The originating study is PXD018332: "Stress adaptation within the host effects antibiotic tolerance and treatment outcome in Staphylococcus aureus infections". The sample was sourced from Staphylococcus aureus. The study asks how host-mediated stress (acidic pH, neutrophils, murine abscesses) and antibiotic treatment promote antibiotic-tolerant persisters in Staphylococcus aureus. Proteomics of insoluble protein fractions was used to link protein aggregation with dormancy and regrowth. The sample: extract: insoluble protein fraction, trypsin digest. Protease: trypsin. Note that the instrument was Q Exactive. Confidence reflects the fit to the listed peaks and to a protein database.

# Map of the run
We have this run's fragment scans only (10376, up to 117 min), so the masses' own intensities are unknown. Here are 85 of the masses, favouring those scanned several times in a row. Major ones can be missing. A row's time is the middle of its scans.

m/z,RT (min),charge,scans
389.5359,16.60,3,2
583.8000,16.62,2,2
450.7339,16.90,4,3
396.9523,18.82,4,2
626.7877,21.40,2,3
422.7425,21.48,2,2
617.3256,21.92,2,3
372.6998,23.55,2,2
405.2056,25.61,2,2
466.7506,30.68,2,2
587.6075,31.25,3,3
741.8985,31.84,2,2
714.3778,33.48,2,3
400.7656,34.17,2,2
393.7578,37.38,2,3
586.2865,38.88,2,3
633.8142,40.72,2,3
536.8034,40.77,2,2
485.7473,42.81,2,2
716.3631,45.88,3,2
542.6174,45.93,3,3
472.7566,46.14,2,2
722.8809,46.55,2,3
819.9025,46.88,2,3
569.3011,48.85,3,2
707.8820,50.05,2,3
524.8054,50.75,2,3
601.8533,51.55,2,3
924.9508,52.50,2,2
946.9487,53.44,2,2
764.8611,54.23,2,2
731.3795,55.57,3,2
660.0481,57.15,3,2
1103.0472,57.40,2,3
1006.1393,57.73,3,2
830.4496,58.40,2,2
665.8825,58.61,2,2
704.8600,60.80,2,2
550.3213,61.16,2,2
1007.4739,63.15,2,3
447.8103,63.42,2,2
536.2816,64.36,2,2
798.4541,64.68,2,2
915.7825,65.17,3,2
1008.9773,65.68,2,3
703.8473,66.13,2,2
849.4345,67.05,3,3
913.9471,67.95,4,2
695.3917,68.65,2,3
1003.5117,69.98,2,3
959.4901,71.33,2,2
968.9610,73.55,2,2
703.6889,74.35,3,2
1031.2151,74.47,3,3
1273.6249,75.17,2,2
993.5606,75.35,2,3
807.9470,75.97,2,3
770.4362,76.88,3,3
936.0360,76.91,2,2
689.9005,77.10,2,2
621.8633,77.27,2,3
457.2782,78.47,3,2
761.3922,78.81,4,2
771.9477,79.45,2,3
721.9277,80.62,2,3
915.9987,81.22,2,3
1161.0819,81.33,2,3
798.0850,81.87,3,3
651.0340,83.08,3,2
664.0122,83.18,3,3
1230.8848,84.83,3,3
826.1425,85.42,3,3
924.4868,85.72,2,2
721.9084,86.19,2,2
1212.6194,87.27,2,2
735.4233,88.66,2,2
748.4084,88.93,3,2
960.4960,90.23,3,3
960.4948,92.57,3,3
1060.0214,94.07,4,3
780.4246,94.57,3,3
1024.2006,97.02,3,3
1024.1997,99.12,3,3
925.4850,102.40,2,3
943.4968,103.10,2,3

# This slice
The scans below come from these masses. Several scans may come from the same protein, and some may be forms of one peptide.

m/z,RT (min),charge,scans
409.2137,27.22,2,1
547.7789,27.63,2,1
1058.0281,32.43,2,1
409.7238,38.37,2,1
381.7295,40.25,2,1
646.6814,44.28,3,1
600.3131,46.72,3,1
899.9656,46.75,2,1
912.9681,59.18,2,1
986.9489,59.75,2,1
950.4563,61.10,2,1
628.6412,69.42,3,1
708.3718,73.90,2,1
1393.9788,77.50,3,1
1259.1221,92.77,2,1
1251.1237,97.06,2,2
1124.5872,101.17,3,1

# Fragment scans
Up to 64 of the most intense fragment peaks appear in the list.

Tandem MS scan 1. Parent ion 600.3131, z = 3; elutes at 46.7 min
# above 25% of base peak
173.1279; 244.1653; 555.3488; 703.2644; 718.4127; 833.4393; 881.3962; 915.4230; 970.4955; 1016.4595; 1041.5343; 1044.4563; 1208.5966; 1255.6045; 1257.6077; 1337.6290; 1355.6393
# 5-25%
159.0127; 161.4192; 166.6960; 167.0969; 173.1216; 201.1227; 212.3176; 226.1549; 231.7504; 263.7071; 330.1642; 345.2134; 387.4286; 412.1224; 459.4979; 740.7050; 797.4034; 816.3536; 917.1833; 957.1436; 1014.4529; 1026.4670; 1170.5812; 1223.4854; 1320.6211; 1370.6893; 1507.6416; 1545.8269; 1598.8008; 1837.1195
Marked peaks: 244.1653 y2 +PK | 345.2134 y3 +T | 555.3488 y5 +PI | 718.4127 y6 +Y | 833.4393 y7 +D | 970.4955 y8 +H | 1041.5343 y9 +A | 1170.5812 y10 +E | 1257.6077 y11 +S | 1370.6893 y12 +I | 1598.8008 y14 +EV | 201.1227 b2 +SI | 330.1642 b3 +E | 226.1549 y2-H2O | 173.1279 a2
Leading candidate: SIEVISEAHDYPITPK (prob. 99%)
Protein: Asparagine--tRNA ligase (asnS, P67571)

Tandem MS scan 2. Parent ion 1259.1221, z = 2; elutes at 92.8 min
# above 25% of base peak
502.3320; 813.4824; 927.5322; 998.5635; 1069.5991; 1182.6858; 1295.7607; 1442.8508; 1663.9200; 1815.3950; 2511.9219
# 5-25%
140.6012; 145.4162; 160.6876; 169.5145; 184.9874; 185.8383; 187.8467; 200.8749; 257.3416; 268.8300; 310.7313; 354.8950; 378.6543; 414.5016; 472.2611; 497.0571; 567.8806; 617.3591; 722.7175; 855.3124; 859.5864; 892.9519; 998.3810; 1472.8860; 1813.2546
Marked peaks: 502.3320 y4 | 617.3591 y5 +D | 813.4824 y7 +PV | 927.5322 y8 +N | 998.5635 y9 +A | 1069.5991 y10 +A | 1182.6858 y11 +I | 1295.7607 y12 +L | 1442.8508 y13 +F | 855.3124 b8
Leading candidate: SVM[Oxidation]DSGFDGYFLIAANPVDILTR (prob. 90%)
Protein: L-lactate dehydrogenase 2 (ldh2, P65258)

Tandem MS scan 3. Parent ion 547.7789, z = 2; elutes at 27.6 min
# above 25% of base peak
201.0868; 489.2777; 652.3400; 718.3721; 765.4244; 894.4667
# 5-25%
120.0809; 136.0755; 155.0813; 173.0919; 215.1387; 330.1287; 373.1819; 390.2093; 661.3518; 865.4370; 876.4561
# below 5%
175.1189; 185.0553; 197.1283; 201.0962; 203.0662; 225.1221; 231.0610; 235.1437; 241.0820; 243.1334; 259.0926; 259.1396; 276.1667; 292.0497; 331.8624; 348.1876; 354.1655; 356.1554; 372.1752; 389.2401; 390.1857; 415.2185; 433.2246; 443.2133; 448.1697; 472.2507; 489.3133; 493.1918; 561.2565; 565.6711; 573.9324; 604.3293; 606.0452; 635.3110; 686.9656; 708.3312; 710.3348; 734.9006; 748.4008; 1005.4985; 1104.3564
Marked peaks: 175.1189 y1 +R | 276.1667 y2 +T | 390.2093 y3 +N | 489.2777 y4 +V | 652.3400 y5 +Y | 765.4244 y6 +I | 894.4667 y7 +E | 201.0868 b2 +AE | 330.1287 b3 +E | 443.2133 b4 +I | 259.1396 y2-NH3 | 373.1819 y3-NH3 | 472.2507 y4-NH3 | 635.3110 y5-NH3 | 748.4008 y6-NH3 | 876.4561 y7-H2O | 1005.4985 y8-H2O | 173.0919 a2 | 415.2185 a4 | 215.1387 int EI-CO | 225.1221 int EI-H2O | 241.0820 int EE-H2O | 243.1334 int EI | 259.0926 int EE | 354.1655 int EEI-H2O | 372.1752 int EEI | 136.0755 imm. Y
Leading candidate: AEEIYVNTR (prob. 99%)
Protein: L-lactate dehydrogenase 2 (ldh2, P65258)
Probable second peptide in the scan: DDFGGSQLEK (2+), giving 231.0610 b2 | 389.2401 y3 | 604.3293 y5 | 661.3518 y6 | 718.3721 y7 | 865.4370 y8

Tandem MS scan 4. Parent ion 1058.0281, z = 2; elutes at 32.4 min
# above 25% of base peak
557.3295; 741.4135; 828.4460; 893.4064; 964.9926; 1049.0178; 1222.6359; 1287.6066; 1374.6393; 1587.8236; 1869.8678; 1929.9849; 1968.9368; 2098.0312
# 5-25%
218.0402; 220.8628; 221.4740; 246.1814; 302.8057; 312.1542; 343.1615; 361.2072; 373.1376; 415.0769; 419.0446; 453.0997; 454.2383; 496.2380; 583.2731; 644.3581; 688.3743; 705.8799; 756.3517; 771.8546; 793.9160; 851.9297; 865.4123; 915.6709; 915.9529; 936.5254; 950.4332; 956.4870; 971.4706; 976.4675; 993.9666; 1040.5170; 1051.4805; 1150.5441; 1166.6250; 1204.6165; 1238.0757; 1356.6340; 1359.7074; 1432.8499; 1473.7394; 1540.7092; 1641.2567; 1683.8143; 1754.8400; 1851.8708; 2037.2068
Marked peaks: 246.1814 y2 +VK | 361.2072 y3 +D | 557.3295 y5 +PV | 644.3581 y6 +S | 741.4135 y7 +P | 828.4460 y8 +S | 1222.6359 y12 | 1359.7074 y13 +H | 1473.7394 y14 +N | 793.9160 y15^2 +L | 964.9926 y18^2 +VQD | 756.3517 b7 | 893.4064 b8 +H | 950.4332 b9 +G | 1051.4805 b10 +T | 1150.5441 b11 +V | 1287.6066 b12 +H | 1374.6393 b13 +S | 1754.8400 b17 | 1869.8678 b18 +D | 1968.9368 b19 +V | 1204.6165 y12-H2O | 956.4870 y18-NH3^2 | 1356.6340 b13-H2O | 1540.7092 b15-H2O | 1851.8708 b18-H2O | 976.4675 b19-NH3^2 | 865.4123 a8 | 1049.0178 prec-H2O^2 | 312.1542 int PVD | 343.1615 int DVQ | 496.2380 int PSPVD
Leading candidate: ADVQDLNHGTVHSPSPVDVK (prob. 99%)
Protein: L-lactate dehydrogenase 2 (ldh2, P65258)

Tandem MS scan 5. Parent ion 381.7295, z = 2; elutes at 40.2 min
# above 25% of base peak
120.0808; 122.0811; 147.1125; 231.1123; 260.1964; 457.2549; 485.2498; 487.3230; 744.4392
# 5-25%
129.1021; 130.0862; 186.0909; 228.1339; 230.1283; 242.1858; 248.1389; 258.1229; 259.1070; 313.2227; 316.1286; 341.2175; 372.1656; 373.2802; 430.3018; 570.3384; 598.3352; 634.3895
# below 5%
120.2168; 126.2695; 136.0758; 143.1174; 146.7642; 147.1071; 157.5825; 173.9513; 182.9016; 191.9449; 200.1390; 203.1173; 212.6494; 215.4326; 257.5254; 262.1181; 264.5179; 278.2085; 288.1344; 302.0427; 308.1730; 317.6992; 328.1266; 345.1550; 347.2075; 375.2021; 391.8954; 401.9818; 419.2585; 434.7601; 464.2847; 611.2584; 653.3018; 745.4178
Marked peaks: 147.1125 y1 +K | 260.1964 y2 +I | 373.2802 y3 +L | 430.3018 y4 +G | 487.3230 y5 +G | 634.3895 y6 +F | 317.6992 y6^2 | 129.1021 y1-H2O | 130.0862 y1-NH3 | 242.1858 y2-H2O | 258.1229 b2-H2O | 259.1070 b2-NH3 | 316.1286 b3-NH3 | 372.1656 b4-H2O | 485.2498 b5-H2O | 598.3352 b6-H2O | 248.1389 a2 | 228.1339 int GGL | 262.1181 int FGG | 341.2175 int GGLI | 375.2021 int FGGL | 120.0808 imm. F
Leading candidate: QFGGLIK (prob. 99%)
Protein: Na(+)/H(+) antiporter subunit D1 (mnhD1, P60686)

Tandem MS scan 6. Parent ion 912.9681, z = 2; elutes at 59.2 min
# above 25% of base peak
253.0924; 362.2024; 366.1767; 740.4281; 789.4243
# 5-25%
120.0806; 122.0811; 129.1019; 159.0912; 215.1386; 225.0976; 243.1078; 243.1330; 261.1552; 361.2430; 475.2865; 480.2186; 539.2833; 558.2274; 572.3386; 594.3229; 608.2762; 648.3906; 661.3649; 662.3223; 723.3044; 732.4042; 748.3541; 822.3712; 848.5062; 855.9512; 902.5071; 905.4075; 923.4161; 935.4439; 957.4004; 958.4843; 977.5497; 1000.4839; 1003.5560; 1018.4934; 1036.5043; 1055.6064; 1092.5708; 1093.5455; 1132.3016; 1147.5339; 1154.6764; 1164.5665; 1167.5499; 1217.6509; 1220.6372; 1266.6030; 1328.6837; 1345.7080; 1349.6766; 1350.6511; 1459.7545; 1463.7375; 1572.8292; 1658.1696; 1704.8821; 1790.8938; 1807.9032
Marked peaks: 261.1552 y2 +NK | 362.2024 y3 +T | 475.2865 y4 +L | 661.3649 y5 +W | 732.4042 y6 +A | 789.4243 y7 +G | 902.5071 y8 +I | 1003.5560 y9 +T | 1217.6509 y11 +DV | 1345.7080 y12 +Q | 1459.7545 y13 +N | 1572.8292 y14 +L | 253.0924 b2 +DH | 366.1767 b3 +L | 480.2186 b4 +N | 608.2762 b5 +Q | 723.3044 b6 +D | 822.3712 b7 +V | 923.4161 b8 +T | 1036.5043 b9 +I | 1164.5665 b11 +GA | 1350.6511 b12 +W | 1463.7375 b13 +L | 129.1019 y1-H2O | 1328.6837 y12-NH3 | 905.4075 b8-H2O | 1018.4934 b9-H2O | 1147.5339 b11-NH3 | 225.0976 a2 | 215.1386 int TI | 243.1078 int NQ | 159.0912 imm. W
Leading candidate: DHLNQDVTIGAWLTNK (prob. 99%)
Protein: Asparagine--tRNA ligase (asnS, P67571)

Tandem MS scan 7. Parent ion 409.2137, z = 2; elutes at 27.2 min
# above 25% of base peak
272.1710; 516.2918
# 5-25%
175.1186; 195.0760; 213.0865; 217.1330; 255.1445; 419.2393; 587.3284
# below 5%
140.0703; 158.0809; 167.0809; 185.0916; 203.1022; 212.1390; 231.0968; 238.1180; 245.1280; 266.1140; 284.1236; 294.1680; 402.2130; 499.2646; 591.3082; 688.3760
Marked peaks: 175.1186 y1 +R | 272.1710 y2 +P | 419.2393 y3 +F | 516.2918 y4 +P | 587.3284 y5 +A | 294.1680 y5^2 | 688.3760 y6 +T | 231.0968 b2 +ET | 255.1445 y2-NH3 | 402.2130 y3-NH3 | 499.2646 y4-NH3 | 213.0865 b2-H2O | 284.1236 b3-H2O | 203.1022 a2 | 217.1330 int PF-CO | 245.1280 int PF
Leading candidate: ETAPFPR (prob. 99%)
Protein: Asparagine--tRNA ligase (asnS, P67571)

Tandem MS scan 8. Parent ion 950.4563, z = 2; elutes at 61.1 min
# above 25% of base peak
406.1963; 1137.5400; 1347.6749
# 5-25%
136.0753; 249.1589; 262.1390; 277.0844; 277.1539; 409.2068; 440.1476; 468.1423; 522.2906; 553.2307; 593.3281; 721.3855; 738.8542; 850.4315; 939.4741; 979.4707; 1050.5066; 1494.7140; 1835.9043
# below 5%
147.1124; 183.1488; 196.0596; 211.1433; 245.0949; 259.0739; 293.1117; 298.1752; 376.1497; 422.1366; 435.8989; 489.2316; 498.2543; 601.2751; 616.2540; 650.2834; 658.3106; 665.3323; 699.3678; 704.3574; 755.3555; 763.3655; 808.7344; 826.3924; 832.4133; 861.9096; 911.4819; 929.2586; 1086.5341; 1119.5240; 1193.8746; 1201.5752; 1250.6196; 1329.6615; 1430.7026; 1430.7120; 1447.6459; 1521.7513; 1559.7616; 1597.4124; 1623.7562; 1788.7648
Marked peaks: 147.1124 y1 +K | 262.1390 y2 +D | 409.2068 y3 +F | 522.2906 y4 +L | 593.3281 y5 +A | 721.3855 y6 +Q | 850.4315 y7 +E | 979.4707 y8 +E | 1050.5066 y9 +A | 1137.5400 y10 +S | 1250.6196 y11 +L | 1347.6749 y12 +P | 1494.7140 y13 +M[Oxidation] | 1623.7562 y14 +E | 277.1539 b2 +IY | 406.1963 b3 +E | 553.2307 b4 +M[Oxidation] | 650.2834 b5 +P | 763.3655 b6 +L | 704.3574 y6-NH3 | 832.4133 y7-H2O | 1119.5240 y10-H2O | 1329.6615 y12-H2O | 665.3323 y12-H2O^2 | 1430.7120 y13-CH4SO | 738.8542 y13-H2O^2 | 1559.7616 y14-CH4SO | 489.2316 b4-CH4SO | 699.3678 b6-CH4SO | 249.1589 a2 | 183.1488 int PL-CO | 211.1433 int PL | 245.0949 int M[Oxidation]P | 259.0739 int EM[Oxidation]-H2O | 277.0844 int EM[Oxidation] | 293.1117 int YE | 298.1752 int PLS | 422.1366 int YEM[Oxidation]-H2O | 440.1476 int YEM[Oxidation] | 498.2543 int PLSAE | 136.0753 imm. Y
Leading candidate: IYEM[Oxidation]PLSAEEQALFDK (prob. 99%)
Protein: L-lactate dehydrogenase 2 (ldh2, P65258)

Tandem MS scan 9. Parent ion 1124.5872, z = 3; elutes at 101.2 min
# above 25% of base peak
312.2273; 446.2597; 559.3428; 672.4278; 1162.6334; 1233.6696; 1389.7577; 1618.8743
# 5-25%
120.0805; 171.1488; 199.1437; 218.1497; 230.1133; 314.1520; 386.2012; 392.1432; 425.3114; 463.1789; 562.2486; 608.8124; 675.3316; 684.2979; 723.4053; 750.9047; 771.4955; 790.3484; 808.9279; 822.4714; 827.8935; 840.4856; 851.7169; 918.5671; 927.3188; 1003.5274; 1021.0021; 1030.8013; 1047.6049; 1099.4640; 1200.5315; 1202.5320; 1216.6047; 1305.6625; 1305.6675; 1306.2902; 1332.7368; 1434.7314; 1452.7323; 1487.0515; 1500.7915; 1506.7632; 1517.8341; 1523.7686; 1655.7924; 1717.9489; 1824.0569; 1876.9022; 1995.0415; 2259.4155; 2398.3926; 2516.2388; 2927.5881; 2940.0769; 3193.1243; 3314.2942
Marked peaks: 218.1497 y2 +AK | 446.2597 y4 +DI | 559.3428 y5 +I | 672.4278 y6 +I | 771.4955 y7 +V | 918.5671 y8 +F | 1047.6049 y9 +E | 1162.6334 y10 +D | 1233.6696 y11 +A | 1332.7368 y12 +V | 1389.7577 y13 +G | 1618.8743 y15 +TQ | 199.1437 b2 +VV | 312.2273 b3 +L | 425.3114 b4 +I | 840.4856 b9 | 1305.6675 b14 | 1452.7323 b15 +F | 1523.7686 b16 +A | 1500.7915 y14-NH3 | 750.9047 y14-NH3^2 | 723.4053 b8-H2O | 822.4714 b9-H2O | 1434.7314 b15-H2O | 171.1488 a2 | 230.1133 int TQ | 386.2012 int VTQG | 392.1432 int DEF | 463.1789 int ADEF | 120.0805 imm. F
Leading candidate: VVLIGDGSVGSSYAFAMVTQGVADEFVIIDIAK (prob. 99%)
Protein: L-lactate dehydrogenase 2 (ldh2, P65258)

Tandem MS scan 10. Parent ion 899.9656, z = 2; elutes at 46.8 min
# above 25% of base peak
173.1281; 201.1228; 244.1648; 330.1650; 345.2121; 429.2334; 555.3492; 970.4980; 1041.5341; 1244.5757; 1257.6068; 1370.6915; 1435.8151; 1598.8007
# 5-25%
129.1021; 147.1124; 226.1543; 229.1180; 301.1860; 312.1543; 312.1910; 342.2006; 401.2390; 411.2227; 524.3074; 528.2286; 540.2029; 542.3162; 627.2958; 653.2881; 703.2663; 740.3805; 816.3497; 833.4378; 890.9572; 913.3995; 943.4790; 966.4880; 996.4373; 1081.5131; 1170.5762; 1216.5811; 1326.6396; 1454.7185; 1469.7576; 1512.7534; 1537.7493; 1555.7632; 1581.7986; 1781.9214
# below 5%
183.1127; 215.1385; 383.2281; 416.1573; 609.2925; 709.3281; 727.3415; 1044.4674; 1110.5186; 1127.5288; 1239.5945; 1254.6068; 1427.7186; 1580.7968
Same neutral mass as scan 1, at another charge and at about the same time. The peaks in common include scan 1's y5, y7, y8, y9, y10, y11, y12 and y14.
Marked peaks: 147.1124 y1 +K | 244.1648 y2 +P | 345.2121 y3 +T | 555.3492 y5 +PI | 833.4378 y7 +DY | 970.4980 y8 +H | 1041.5341 y9 +A | 1170.5762 y10 +E | 1257.6068 y11 +S | 1370.6915 y12 +I | 1469.7576 y13 +V | 1598.8007 y14 +E | 201.1228 b2 +SI | 330.1650 b3 +E | 429.2334 b4 +V | 542.3162 b5 +I | 966.4880 b9 | 1081.5131 b10 +D | 1244.5757 b11 +Y | 1454.7185 b13 +PI | 1555.7632 b14 +T | 129.1021 y1-H2O | 226.1543 y2-H2O | 1239.5945 y11-H2O | 1580.7968 y14-H2O | 183.1127 b2-H2O | 312.1543 b3-H2O | 411.2227 b4-H2O | 524.3074 b5-H2O | 740.3805 b7-H2O | 1537.7493 b14-H2O | 173.1281 a2 | 401.2390 a4 | 1216.5811 a11 | 890.9572 prec-H2O^2 | 215.1385 int IT | 229.1180 int EV | 312.1910 int PIT | 342.2006 int IEV | 416.1573 int HDY
Leading candidate: SIEVISEAHDYPITPK (prob. 99%)
Protein: Asparagine--tRNA ligase (asnS, P67571)

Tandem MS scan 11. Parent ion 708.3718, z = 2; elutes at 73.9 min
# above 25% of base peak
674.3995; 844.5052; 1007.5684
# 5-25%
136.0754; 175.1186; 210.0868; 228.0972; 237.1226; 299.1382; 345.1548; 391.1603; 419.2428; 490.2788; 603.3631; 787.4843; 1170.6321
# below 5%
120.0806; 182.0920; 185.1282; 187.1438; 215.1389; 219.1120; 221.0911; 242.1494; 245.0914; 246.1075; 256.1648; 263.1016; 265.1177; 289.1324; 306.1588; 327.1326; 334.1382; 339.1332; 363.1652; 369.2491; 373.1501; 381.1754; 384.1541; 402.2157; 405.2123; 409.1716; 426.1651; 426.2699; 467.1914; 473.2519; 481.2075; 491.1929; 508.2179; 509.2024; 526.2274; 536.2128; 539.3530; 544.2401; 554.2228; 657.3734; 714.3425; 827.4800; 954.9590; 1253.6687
Marked peaks: 175.1186 y1 +R | 306.1588 y2 +M | 419.2428 y3 +L | 490.2788 y4 +A | 603.3631 y5 +L | 674.3995 y6 +A | 787.4843 y7 +I | 844.5052 y8 +G | 1007.5684 y9 +Y | 1170.6321 y10 +Y | 246.1075 b3 +GST | 409.1716 b4 +Y | 289.1324 y2-NH3 | 402.2157 y3-NH3 | 473.2519 y4-NH3 | 657.3734 y6-NH3 | 827.4800 y8-NH3 | 1253.6687 y11-H2O | 228.0972 b3-H2O | 391.1603 b4-H2O | 554.2228 b5-H2O | 381.1754 a4 | 185.1282 int IA | 221.0911 int YG | 237.1226 int TY-CO | 242.1494 int GIA | 256.1648 int ALA | 265.1177 int TY | 299.1382 int YY-CO | 327.1326 int YY | 369.2491 int IALA | 384.1541 int YYG | 405.2123 int YGIA | 136.0754 imm. Y
Leading candidate: GSTYYGIALALMR (prob. 99%)
Protein: L-lactate dehydrogenase 2 (ldh2, P65258)

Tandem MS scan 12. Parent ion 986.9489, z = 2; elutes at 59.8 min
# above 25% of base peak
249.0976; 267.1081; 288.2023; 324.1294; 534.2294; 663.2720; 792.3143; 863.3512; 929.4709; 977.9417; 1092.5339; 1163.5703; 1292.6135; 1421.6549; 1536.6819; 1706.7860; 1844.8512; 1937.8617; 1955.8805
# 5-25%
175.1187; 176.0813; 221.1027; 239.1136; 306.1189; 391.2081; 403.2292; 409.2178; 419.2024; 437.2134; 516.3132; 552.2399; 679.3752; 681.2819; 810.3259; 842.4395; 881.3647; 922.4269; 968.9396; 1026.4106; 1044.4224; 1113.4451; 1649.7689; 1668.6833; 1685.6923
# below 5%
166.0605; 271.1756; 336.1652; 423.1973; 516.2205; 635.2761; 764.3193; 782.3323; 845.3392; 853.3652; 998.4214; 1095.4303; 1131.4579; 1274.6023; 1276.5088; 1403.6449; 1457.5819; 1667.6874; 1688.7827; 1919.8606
Marked peaks: 175.1187 y1 +R | 288.2023 y2 +L | 403.2292 y3 +D | 516.3132 y4 +L | 679.3752 y5 +Y | 842.4395 y6 +Y | 929.4709 y7 +S | 1092.5339 y8 +Y | 1163.5703 y9 +A | 1292.6135 y10 +E | 1421.6549 y11 +E | 1536.6819 y12 +D | 1649.7689 y13 +L | 1706.7860 y14 +G | 922.4269 y15^2 +H | 267.1081 b2 +EH | 324.1294 b3 +G | 437.2134 b4 +L | 552.2399 b5 +D | 681.2819 b6 +E | 810.3259 b7 +E | 881.3647 b8 +A | 1044.4224 b9 +Y | 1131.4579 b10 +S | 1457.5819 b12 +YY | 1685.6923 b14 +LD | 271.1756 y2-NH3 | 1274.6023 y10-H2O | 1403.6449 y11-H2O | 1688.7827 y14-H2O | 249.0976 b2-H2O | 306.1189 b3-H2O | 419.2024 b4-H2O | 534.2294 b5-H2O | 663.2720 b6-H2O | 792.3143 b7-H2O | 863.3512 b8-H2O | 1026.4106 b9-H2O | 1113.4451 b10-H2O | 1276.5088 b11-H2O | 1667.6874 b14-H2O | 239.1136 a2 | 409.2178 a4 | 782.3323 a7 | 853.3652 a8 | 977.9417 prec-H2O^2 | 423.1973 int HGLD
Leading candidate: EHGLDEEAYSYYLDLR (prob. 99%)
Protein: Asparagine--tRNA ligase (asnS, P67571)

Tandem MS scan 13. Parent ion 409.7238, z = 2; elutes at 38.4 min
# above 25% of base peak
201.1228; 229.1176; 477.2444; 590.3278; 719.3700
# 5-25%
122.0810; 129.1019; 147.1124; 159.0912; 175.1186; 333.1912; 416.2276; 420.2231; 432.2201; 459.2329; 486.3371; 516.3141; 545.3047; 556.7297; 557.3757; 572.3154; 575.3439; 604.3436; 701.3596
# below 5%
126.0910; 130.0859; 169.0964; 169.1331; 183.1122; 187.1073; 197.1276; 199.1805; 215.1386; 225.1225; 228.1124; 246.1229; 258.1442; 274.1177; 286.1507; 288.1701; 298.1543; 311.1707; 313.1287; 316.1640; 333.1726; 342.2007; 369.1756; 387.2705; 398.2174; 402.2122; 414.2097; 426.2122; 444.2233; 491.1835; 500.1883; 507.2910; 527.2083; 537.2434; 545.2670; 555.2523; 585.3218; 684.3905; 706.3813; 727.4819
Marked peaks: 147.1124 y1 +K | 333.1912 y2 +W | 420.2231 y3 +S | 477.2444 y4 +G | 590.3278 y5 +L | 719.3700 y6 +E | 229.1176 b2 +VE | 342.2007 b3 +L | 129.1019 y1-H2O | 130.0859 y1-NH3 | 316.1640 y2-NH3 | 402.2122 y3-H2O | 459.2329 y4-H2O | 572.3154 y5-H2O | 701.3596 y6-H2O | 201.1228 a2 | 246.1229 int SW-CO | 258.1442 int LGS | 274.1177 int SW | 444.2233 int LGSW | 159.0912 imm. W
Leading candidate: VELGSWK (prob. 99%)
Protein: Na(+)/H(+) antiporter subunit D1 (mnhD1, P60686)

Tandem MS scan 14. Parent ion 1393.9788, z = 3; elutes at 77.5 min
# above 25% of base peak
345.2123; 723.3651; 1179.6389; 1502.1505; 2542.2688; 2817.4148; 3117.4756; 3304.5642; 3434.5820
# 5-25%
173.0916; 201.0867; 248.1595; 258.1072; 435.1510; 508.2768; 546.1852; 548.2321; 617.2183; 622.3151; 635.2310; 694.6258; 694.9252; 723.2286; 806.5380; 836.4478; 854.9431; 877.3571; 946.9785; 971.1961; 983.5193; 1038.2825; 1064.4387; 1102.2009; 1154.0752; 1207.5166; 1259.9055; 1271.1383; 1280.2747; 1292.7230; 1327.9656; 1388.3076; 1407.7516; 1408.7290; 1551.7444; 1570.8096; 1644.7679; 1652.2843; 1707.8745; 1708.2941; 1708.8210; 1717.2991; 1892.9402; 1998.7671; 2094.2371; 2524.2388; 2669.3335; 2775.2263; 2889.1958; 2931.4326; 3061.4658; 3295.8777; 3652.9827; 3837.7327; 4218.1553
Marked peaks: 248.1595 y2 +TK | 345.2123 y3 +P | 508.2768 y4 +Y | 622.3151 y5 +N | 723.3651 y6 +T | 836.4478 y7 +I | 983.5193 y8 +F | 1179.6389 y10 +PV | 1292.7230 y11 +L | 1407.7516 y12 +D | 1570.8096 y13 +Y | 1707.8745 y14 +H | 1892.9402 y16 +AN | 946.9785 y16^2 | 1154.0752 y20^2 | 1271.1383 y22^2 +PH | 2669.3335 y24 +GA | 2931.4326 y26 +DF | 3117.4756 y28 +GE | 1652.2843 y29^2 +W | 201.0867 b2 +AE | 258.1072 b3 +G | 635.2310 b6 +FDD | 877.3571 b8 +IE | 2524.2388 y22-NH3 | 1708.2941 y30-NH3^2 | 617.2183 b6-H2O | 173.0916 a2 | 1388.3076 prec-NH3^3 | 435.1510 int GFDD
Leading candidate: AEGFDDIEWGEDFGAPHETAIANHYDLPVFITNYPTK (prob. 99%)
Protein: Asparagine--tRNA ligase (asnS, P67571)

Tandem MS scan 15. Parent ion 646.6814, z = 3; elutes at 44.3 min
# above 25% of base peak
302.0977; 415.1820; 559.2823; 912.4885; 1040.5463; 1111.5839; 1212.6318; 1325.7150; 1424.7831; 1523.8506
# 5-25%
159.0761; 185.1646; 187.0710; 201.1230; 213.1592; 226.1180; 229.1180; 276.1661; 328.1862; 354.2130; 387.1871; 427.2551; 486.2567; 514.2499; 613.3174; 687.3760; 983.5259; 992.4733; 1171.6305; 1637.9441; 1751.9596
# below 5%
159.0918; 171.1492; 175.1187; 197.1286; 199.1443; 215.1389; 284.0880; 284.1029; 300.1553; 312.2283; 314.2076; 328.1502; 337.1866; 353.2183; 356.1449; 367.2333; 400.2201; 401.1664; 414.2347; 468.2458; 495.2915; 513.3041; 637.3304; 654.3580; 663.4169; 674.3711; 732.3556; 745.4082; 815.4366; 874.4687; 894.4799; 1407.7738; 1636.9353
Marked peaks: 175.1187 y1 +R | 276.1661 y2 +T | 559.2823 y5 +PGE | 687.3760 y6 +K | 815.4366 y7 +Q | 912.4885 y8 +P | 983.5259 y9 +A | 1040.5463 y10 +G | 1111.5839 y11 +A | 1212.6318 y12 +T | 1325.7150 y13 +I | 1424.7831 y14 +V | 1523.8506 y15 +V | 1636.9353 y16 +L | 1751.9596 y17 +D | 187.0710 b2 +DA | 302.0977 b3 +D | 415.1820 b4 +L | 514.2499 b5 +V | 613.3174 b6 +V | 894.4799 y8-H2O | 654.3580 y13-H2O^2 | 284.0880 b3-H2O | 159.0761 a2 | 387.1871 a4 | 486.2567 a5 | 171.1492 int VV-CO | 185.1646 int LV-CO | 197.1286 int IT-H2O | 199.1443 int VV | 201.1230 int DL-CO | 213.1592 int LV | 215.1389 int IT | 226.1180 int PQ | 229.1180 int DL | 300.1553 int ADL | 312.2283 int LVV | 314.2076 int VIT | 328.1862 int DLV | 354.2130 int PQK | 427.2551 int DLVV | 637.3304 int PQKPGE
Leading candidate: DADLVVITAGAPQKPGETR (prob. 99%)
Protein: L-lactate dehydrogenase 2 (ldh2, P65258)

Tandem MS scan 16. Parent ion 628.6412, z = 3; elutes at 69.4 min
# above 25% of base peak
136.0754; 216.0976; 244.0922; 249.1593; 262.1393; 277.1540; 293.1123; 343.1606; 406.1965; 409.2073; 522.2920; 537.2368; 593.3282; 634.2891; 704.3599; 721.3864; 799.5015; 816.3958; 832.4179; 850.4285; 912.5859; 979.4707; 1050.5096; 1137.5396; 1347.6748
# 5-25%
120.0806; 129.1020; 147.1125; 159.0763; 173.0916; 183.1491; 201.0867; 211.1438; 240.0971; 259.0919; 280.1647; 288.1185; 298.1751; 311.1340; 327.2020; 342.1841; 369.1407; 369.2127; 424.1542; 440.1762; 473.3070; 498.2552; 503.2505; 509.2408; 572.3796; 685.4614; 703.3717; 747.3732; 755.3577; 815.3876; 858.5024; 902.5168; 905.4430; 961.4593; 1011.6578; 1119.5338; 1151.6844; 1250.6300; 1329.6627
Against scan 8, this peptide measures about 16.00 Da lighter. Recurring here: scan 8's y5, y6, y7, y8, y9, y10, y11 and y12. Shifted by that mass: that scan's b4 to 537.2368, b5 to 634.2891, b6 to 747.3732.
Marked peaks: 147.1125 y1 +K | 262.1393 y2 +D | 409.2073 y3 +F | 522.2920 y4 +L | 593.3282 y5 +A | 721.3864 y6 +Q | 850.4285 y7 +E | 979.4707 y8 +E | 1050.5096 y9 +A | 1137.5396 y10 +S | 1250.6300 y11 +L | 1347.6748 y12 +P | 277.1540 b2 +IY | 406.1965 b3 +E | 537.2368 b4 +M | 634.2891 b5 +P | 747.3732 b6 +L | 905.4430 b8 +SA | 129.1020 y1-H2O | 703.3717 y6-H2O | 704.3599 y6-NH3 | 832.4179 y7-H2O | 961.4593 y8-H2O | 1119.5338 y10-H2O | 1329.6627 y12-H2O | 816.3958 b7-H2O | 249.1593 a2 | 509.2408 a4 | 159.0763 int SA | 173.0916 int AE-CO | 183.1491 int PL-CO | 201.0867 int AE | 211.1438 int PL | 259.0919 int EE | 280.1647 int PLS-H2O | 288.1185 int SAE | 293.1123 int YE | 298.1751 int PLS | 342.1841 int MPL | 369.2127 int PLSA | 424.1542 int YEM | 498.2552 int PLSAE | 120.0806 imm. F | 136.0754 imm. Y
Leading candidate: IYEMPLSAEEQALFDK (prob. 99%)
Protein: L-lactate dehydrogenase 2 (ldh2, P65258)

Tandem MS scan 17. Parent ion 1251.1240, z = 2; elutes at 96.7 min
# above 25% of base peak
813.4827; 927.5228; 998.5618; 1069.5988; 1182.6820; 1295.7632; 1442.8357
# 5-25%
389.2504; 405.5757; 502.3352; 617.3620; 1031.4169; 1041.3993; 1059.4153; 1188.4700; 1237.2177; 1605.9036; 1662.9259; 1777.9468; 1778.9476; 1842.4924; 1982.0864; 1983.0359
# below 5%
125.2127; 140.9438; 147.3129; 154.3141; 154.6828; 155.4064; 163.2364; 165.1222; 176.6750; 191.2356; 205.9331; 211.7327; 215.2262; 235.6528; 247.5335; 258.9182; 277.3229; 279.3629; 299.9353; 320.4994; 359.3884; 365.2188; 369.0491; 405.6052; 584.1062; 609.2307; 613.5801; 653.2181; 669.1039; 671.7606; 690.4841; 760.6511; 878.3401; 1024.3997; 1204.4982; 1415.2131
Against scan 2, the neutral mass is about 16.00 Da lighter. The peaks in common include that scan's y5, y7, y8, y9, y10, y11, y12 and y13.
Marked peaks: 389.2504 y3 +LTR | 502.3352 y4 +I | 617.3620 y5 +D | 813.4827 y7 +PV | 927.5228 y8 +N | 998.5618 y9 +A | 1069.5988 y10 +A | 1182.6820 y11 +I | 1295.7632 y12 +L | 1442.8357 y13 +F | 1605.9036 y14 +Y | 1662.9259 y15 +G | 1777.9468 y16 +D | 1059.4153 b10 | 878.3401 b9-H2O | 1041.3993 b10-H2O | 1188.4700 b11-H2O | 1031.4169 a10
Leading candidate: SVMDSGFDGYFLIAANPVDILTR (prob. 99%)
Protein: L-lactate dehydrogenase 2 (ldh2, P65258)

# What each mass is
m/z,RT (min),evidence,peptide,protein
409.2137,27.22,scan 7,ETAPFPR,asnS
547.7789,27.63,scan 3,AEEIYVNTR,ldh2
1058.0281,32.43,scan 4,ADVQDLNHGTVHSPSPVDVK,ldh2
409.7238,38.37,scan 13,VELGSWK,mnhD1
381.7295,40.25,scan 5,QFGGLIK,mnhD1
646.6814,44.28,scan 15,DADLVVITAGAPQKPGETR,ldh2
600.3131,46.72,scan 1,SIEVISEAHDYPITPK,asnS
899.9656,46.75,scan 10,SIEVISEAHDYPITPK,asnS
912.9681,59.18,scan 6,DHLNQDVTIGAWLTNK,asnS
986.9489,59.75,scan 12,EHGLDEEAYSYYLDLR,asnS
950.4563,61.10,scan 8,IYEM[Oxidation]PLSAEEQALFDK,ldh2
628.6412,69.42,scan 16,IYEMPLSAEEQALFDK,ldh2
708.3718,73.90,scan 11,GSTYYGIALALMR,ldh2
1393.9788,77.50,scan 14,AEGFDDIEWGEDFGAPHETAIANHYDLPVFITNYPTK,asnS
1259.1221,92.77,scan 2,SVM[Oxidation]DSGFDGYFLIAANPVDILTR,ldh2
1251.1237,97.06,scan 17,SVMDSGFDGYFLIAANPVDILTR,ldh2
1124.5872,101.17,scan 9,VVLIGDGSVGSSYAFAMVTQGVADEFVIIDIAK,ldh2

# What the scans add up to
- Scans 1, 6, 7, 10, 12 and 14: 5 peptides of Asparagine--tRNA ligase (asnS, P67571). These scans cover residues 10-25, 91-106, 288-324, 373-388 and 417-423 of its 430 residues.
- Scans 2, 3, 4, 8, 9, 11, 15, 16 and 17: 7 peptides of L-lactate dehydrogenase 2 (ldh2, P65258). These scans cover residues 8-40, 45-64, 73-91, 108-130, 210-218, 229-241 and 286-301 of its 319 residues.
- Scans 5 and 13: 2 peptides of Na(+)/H(+) antiporter subunit D1 (mnhD1, P60686). These scans cover residues 61-67 and 362-368 of its 498 residues.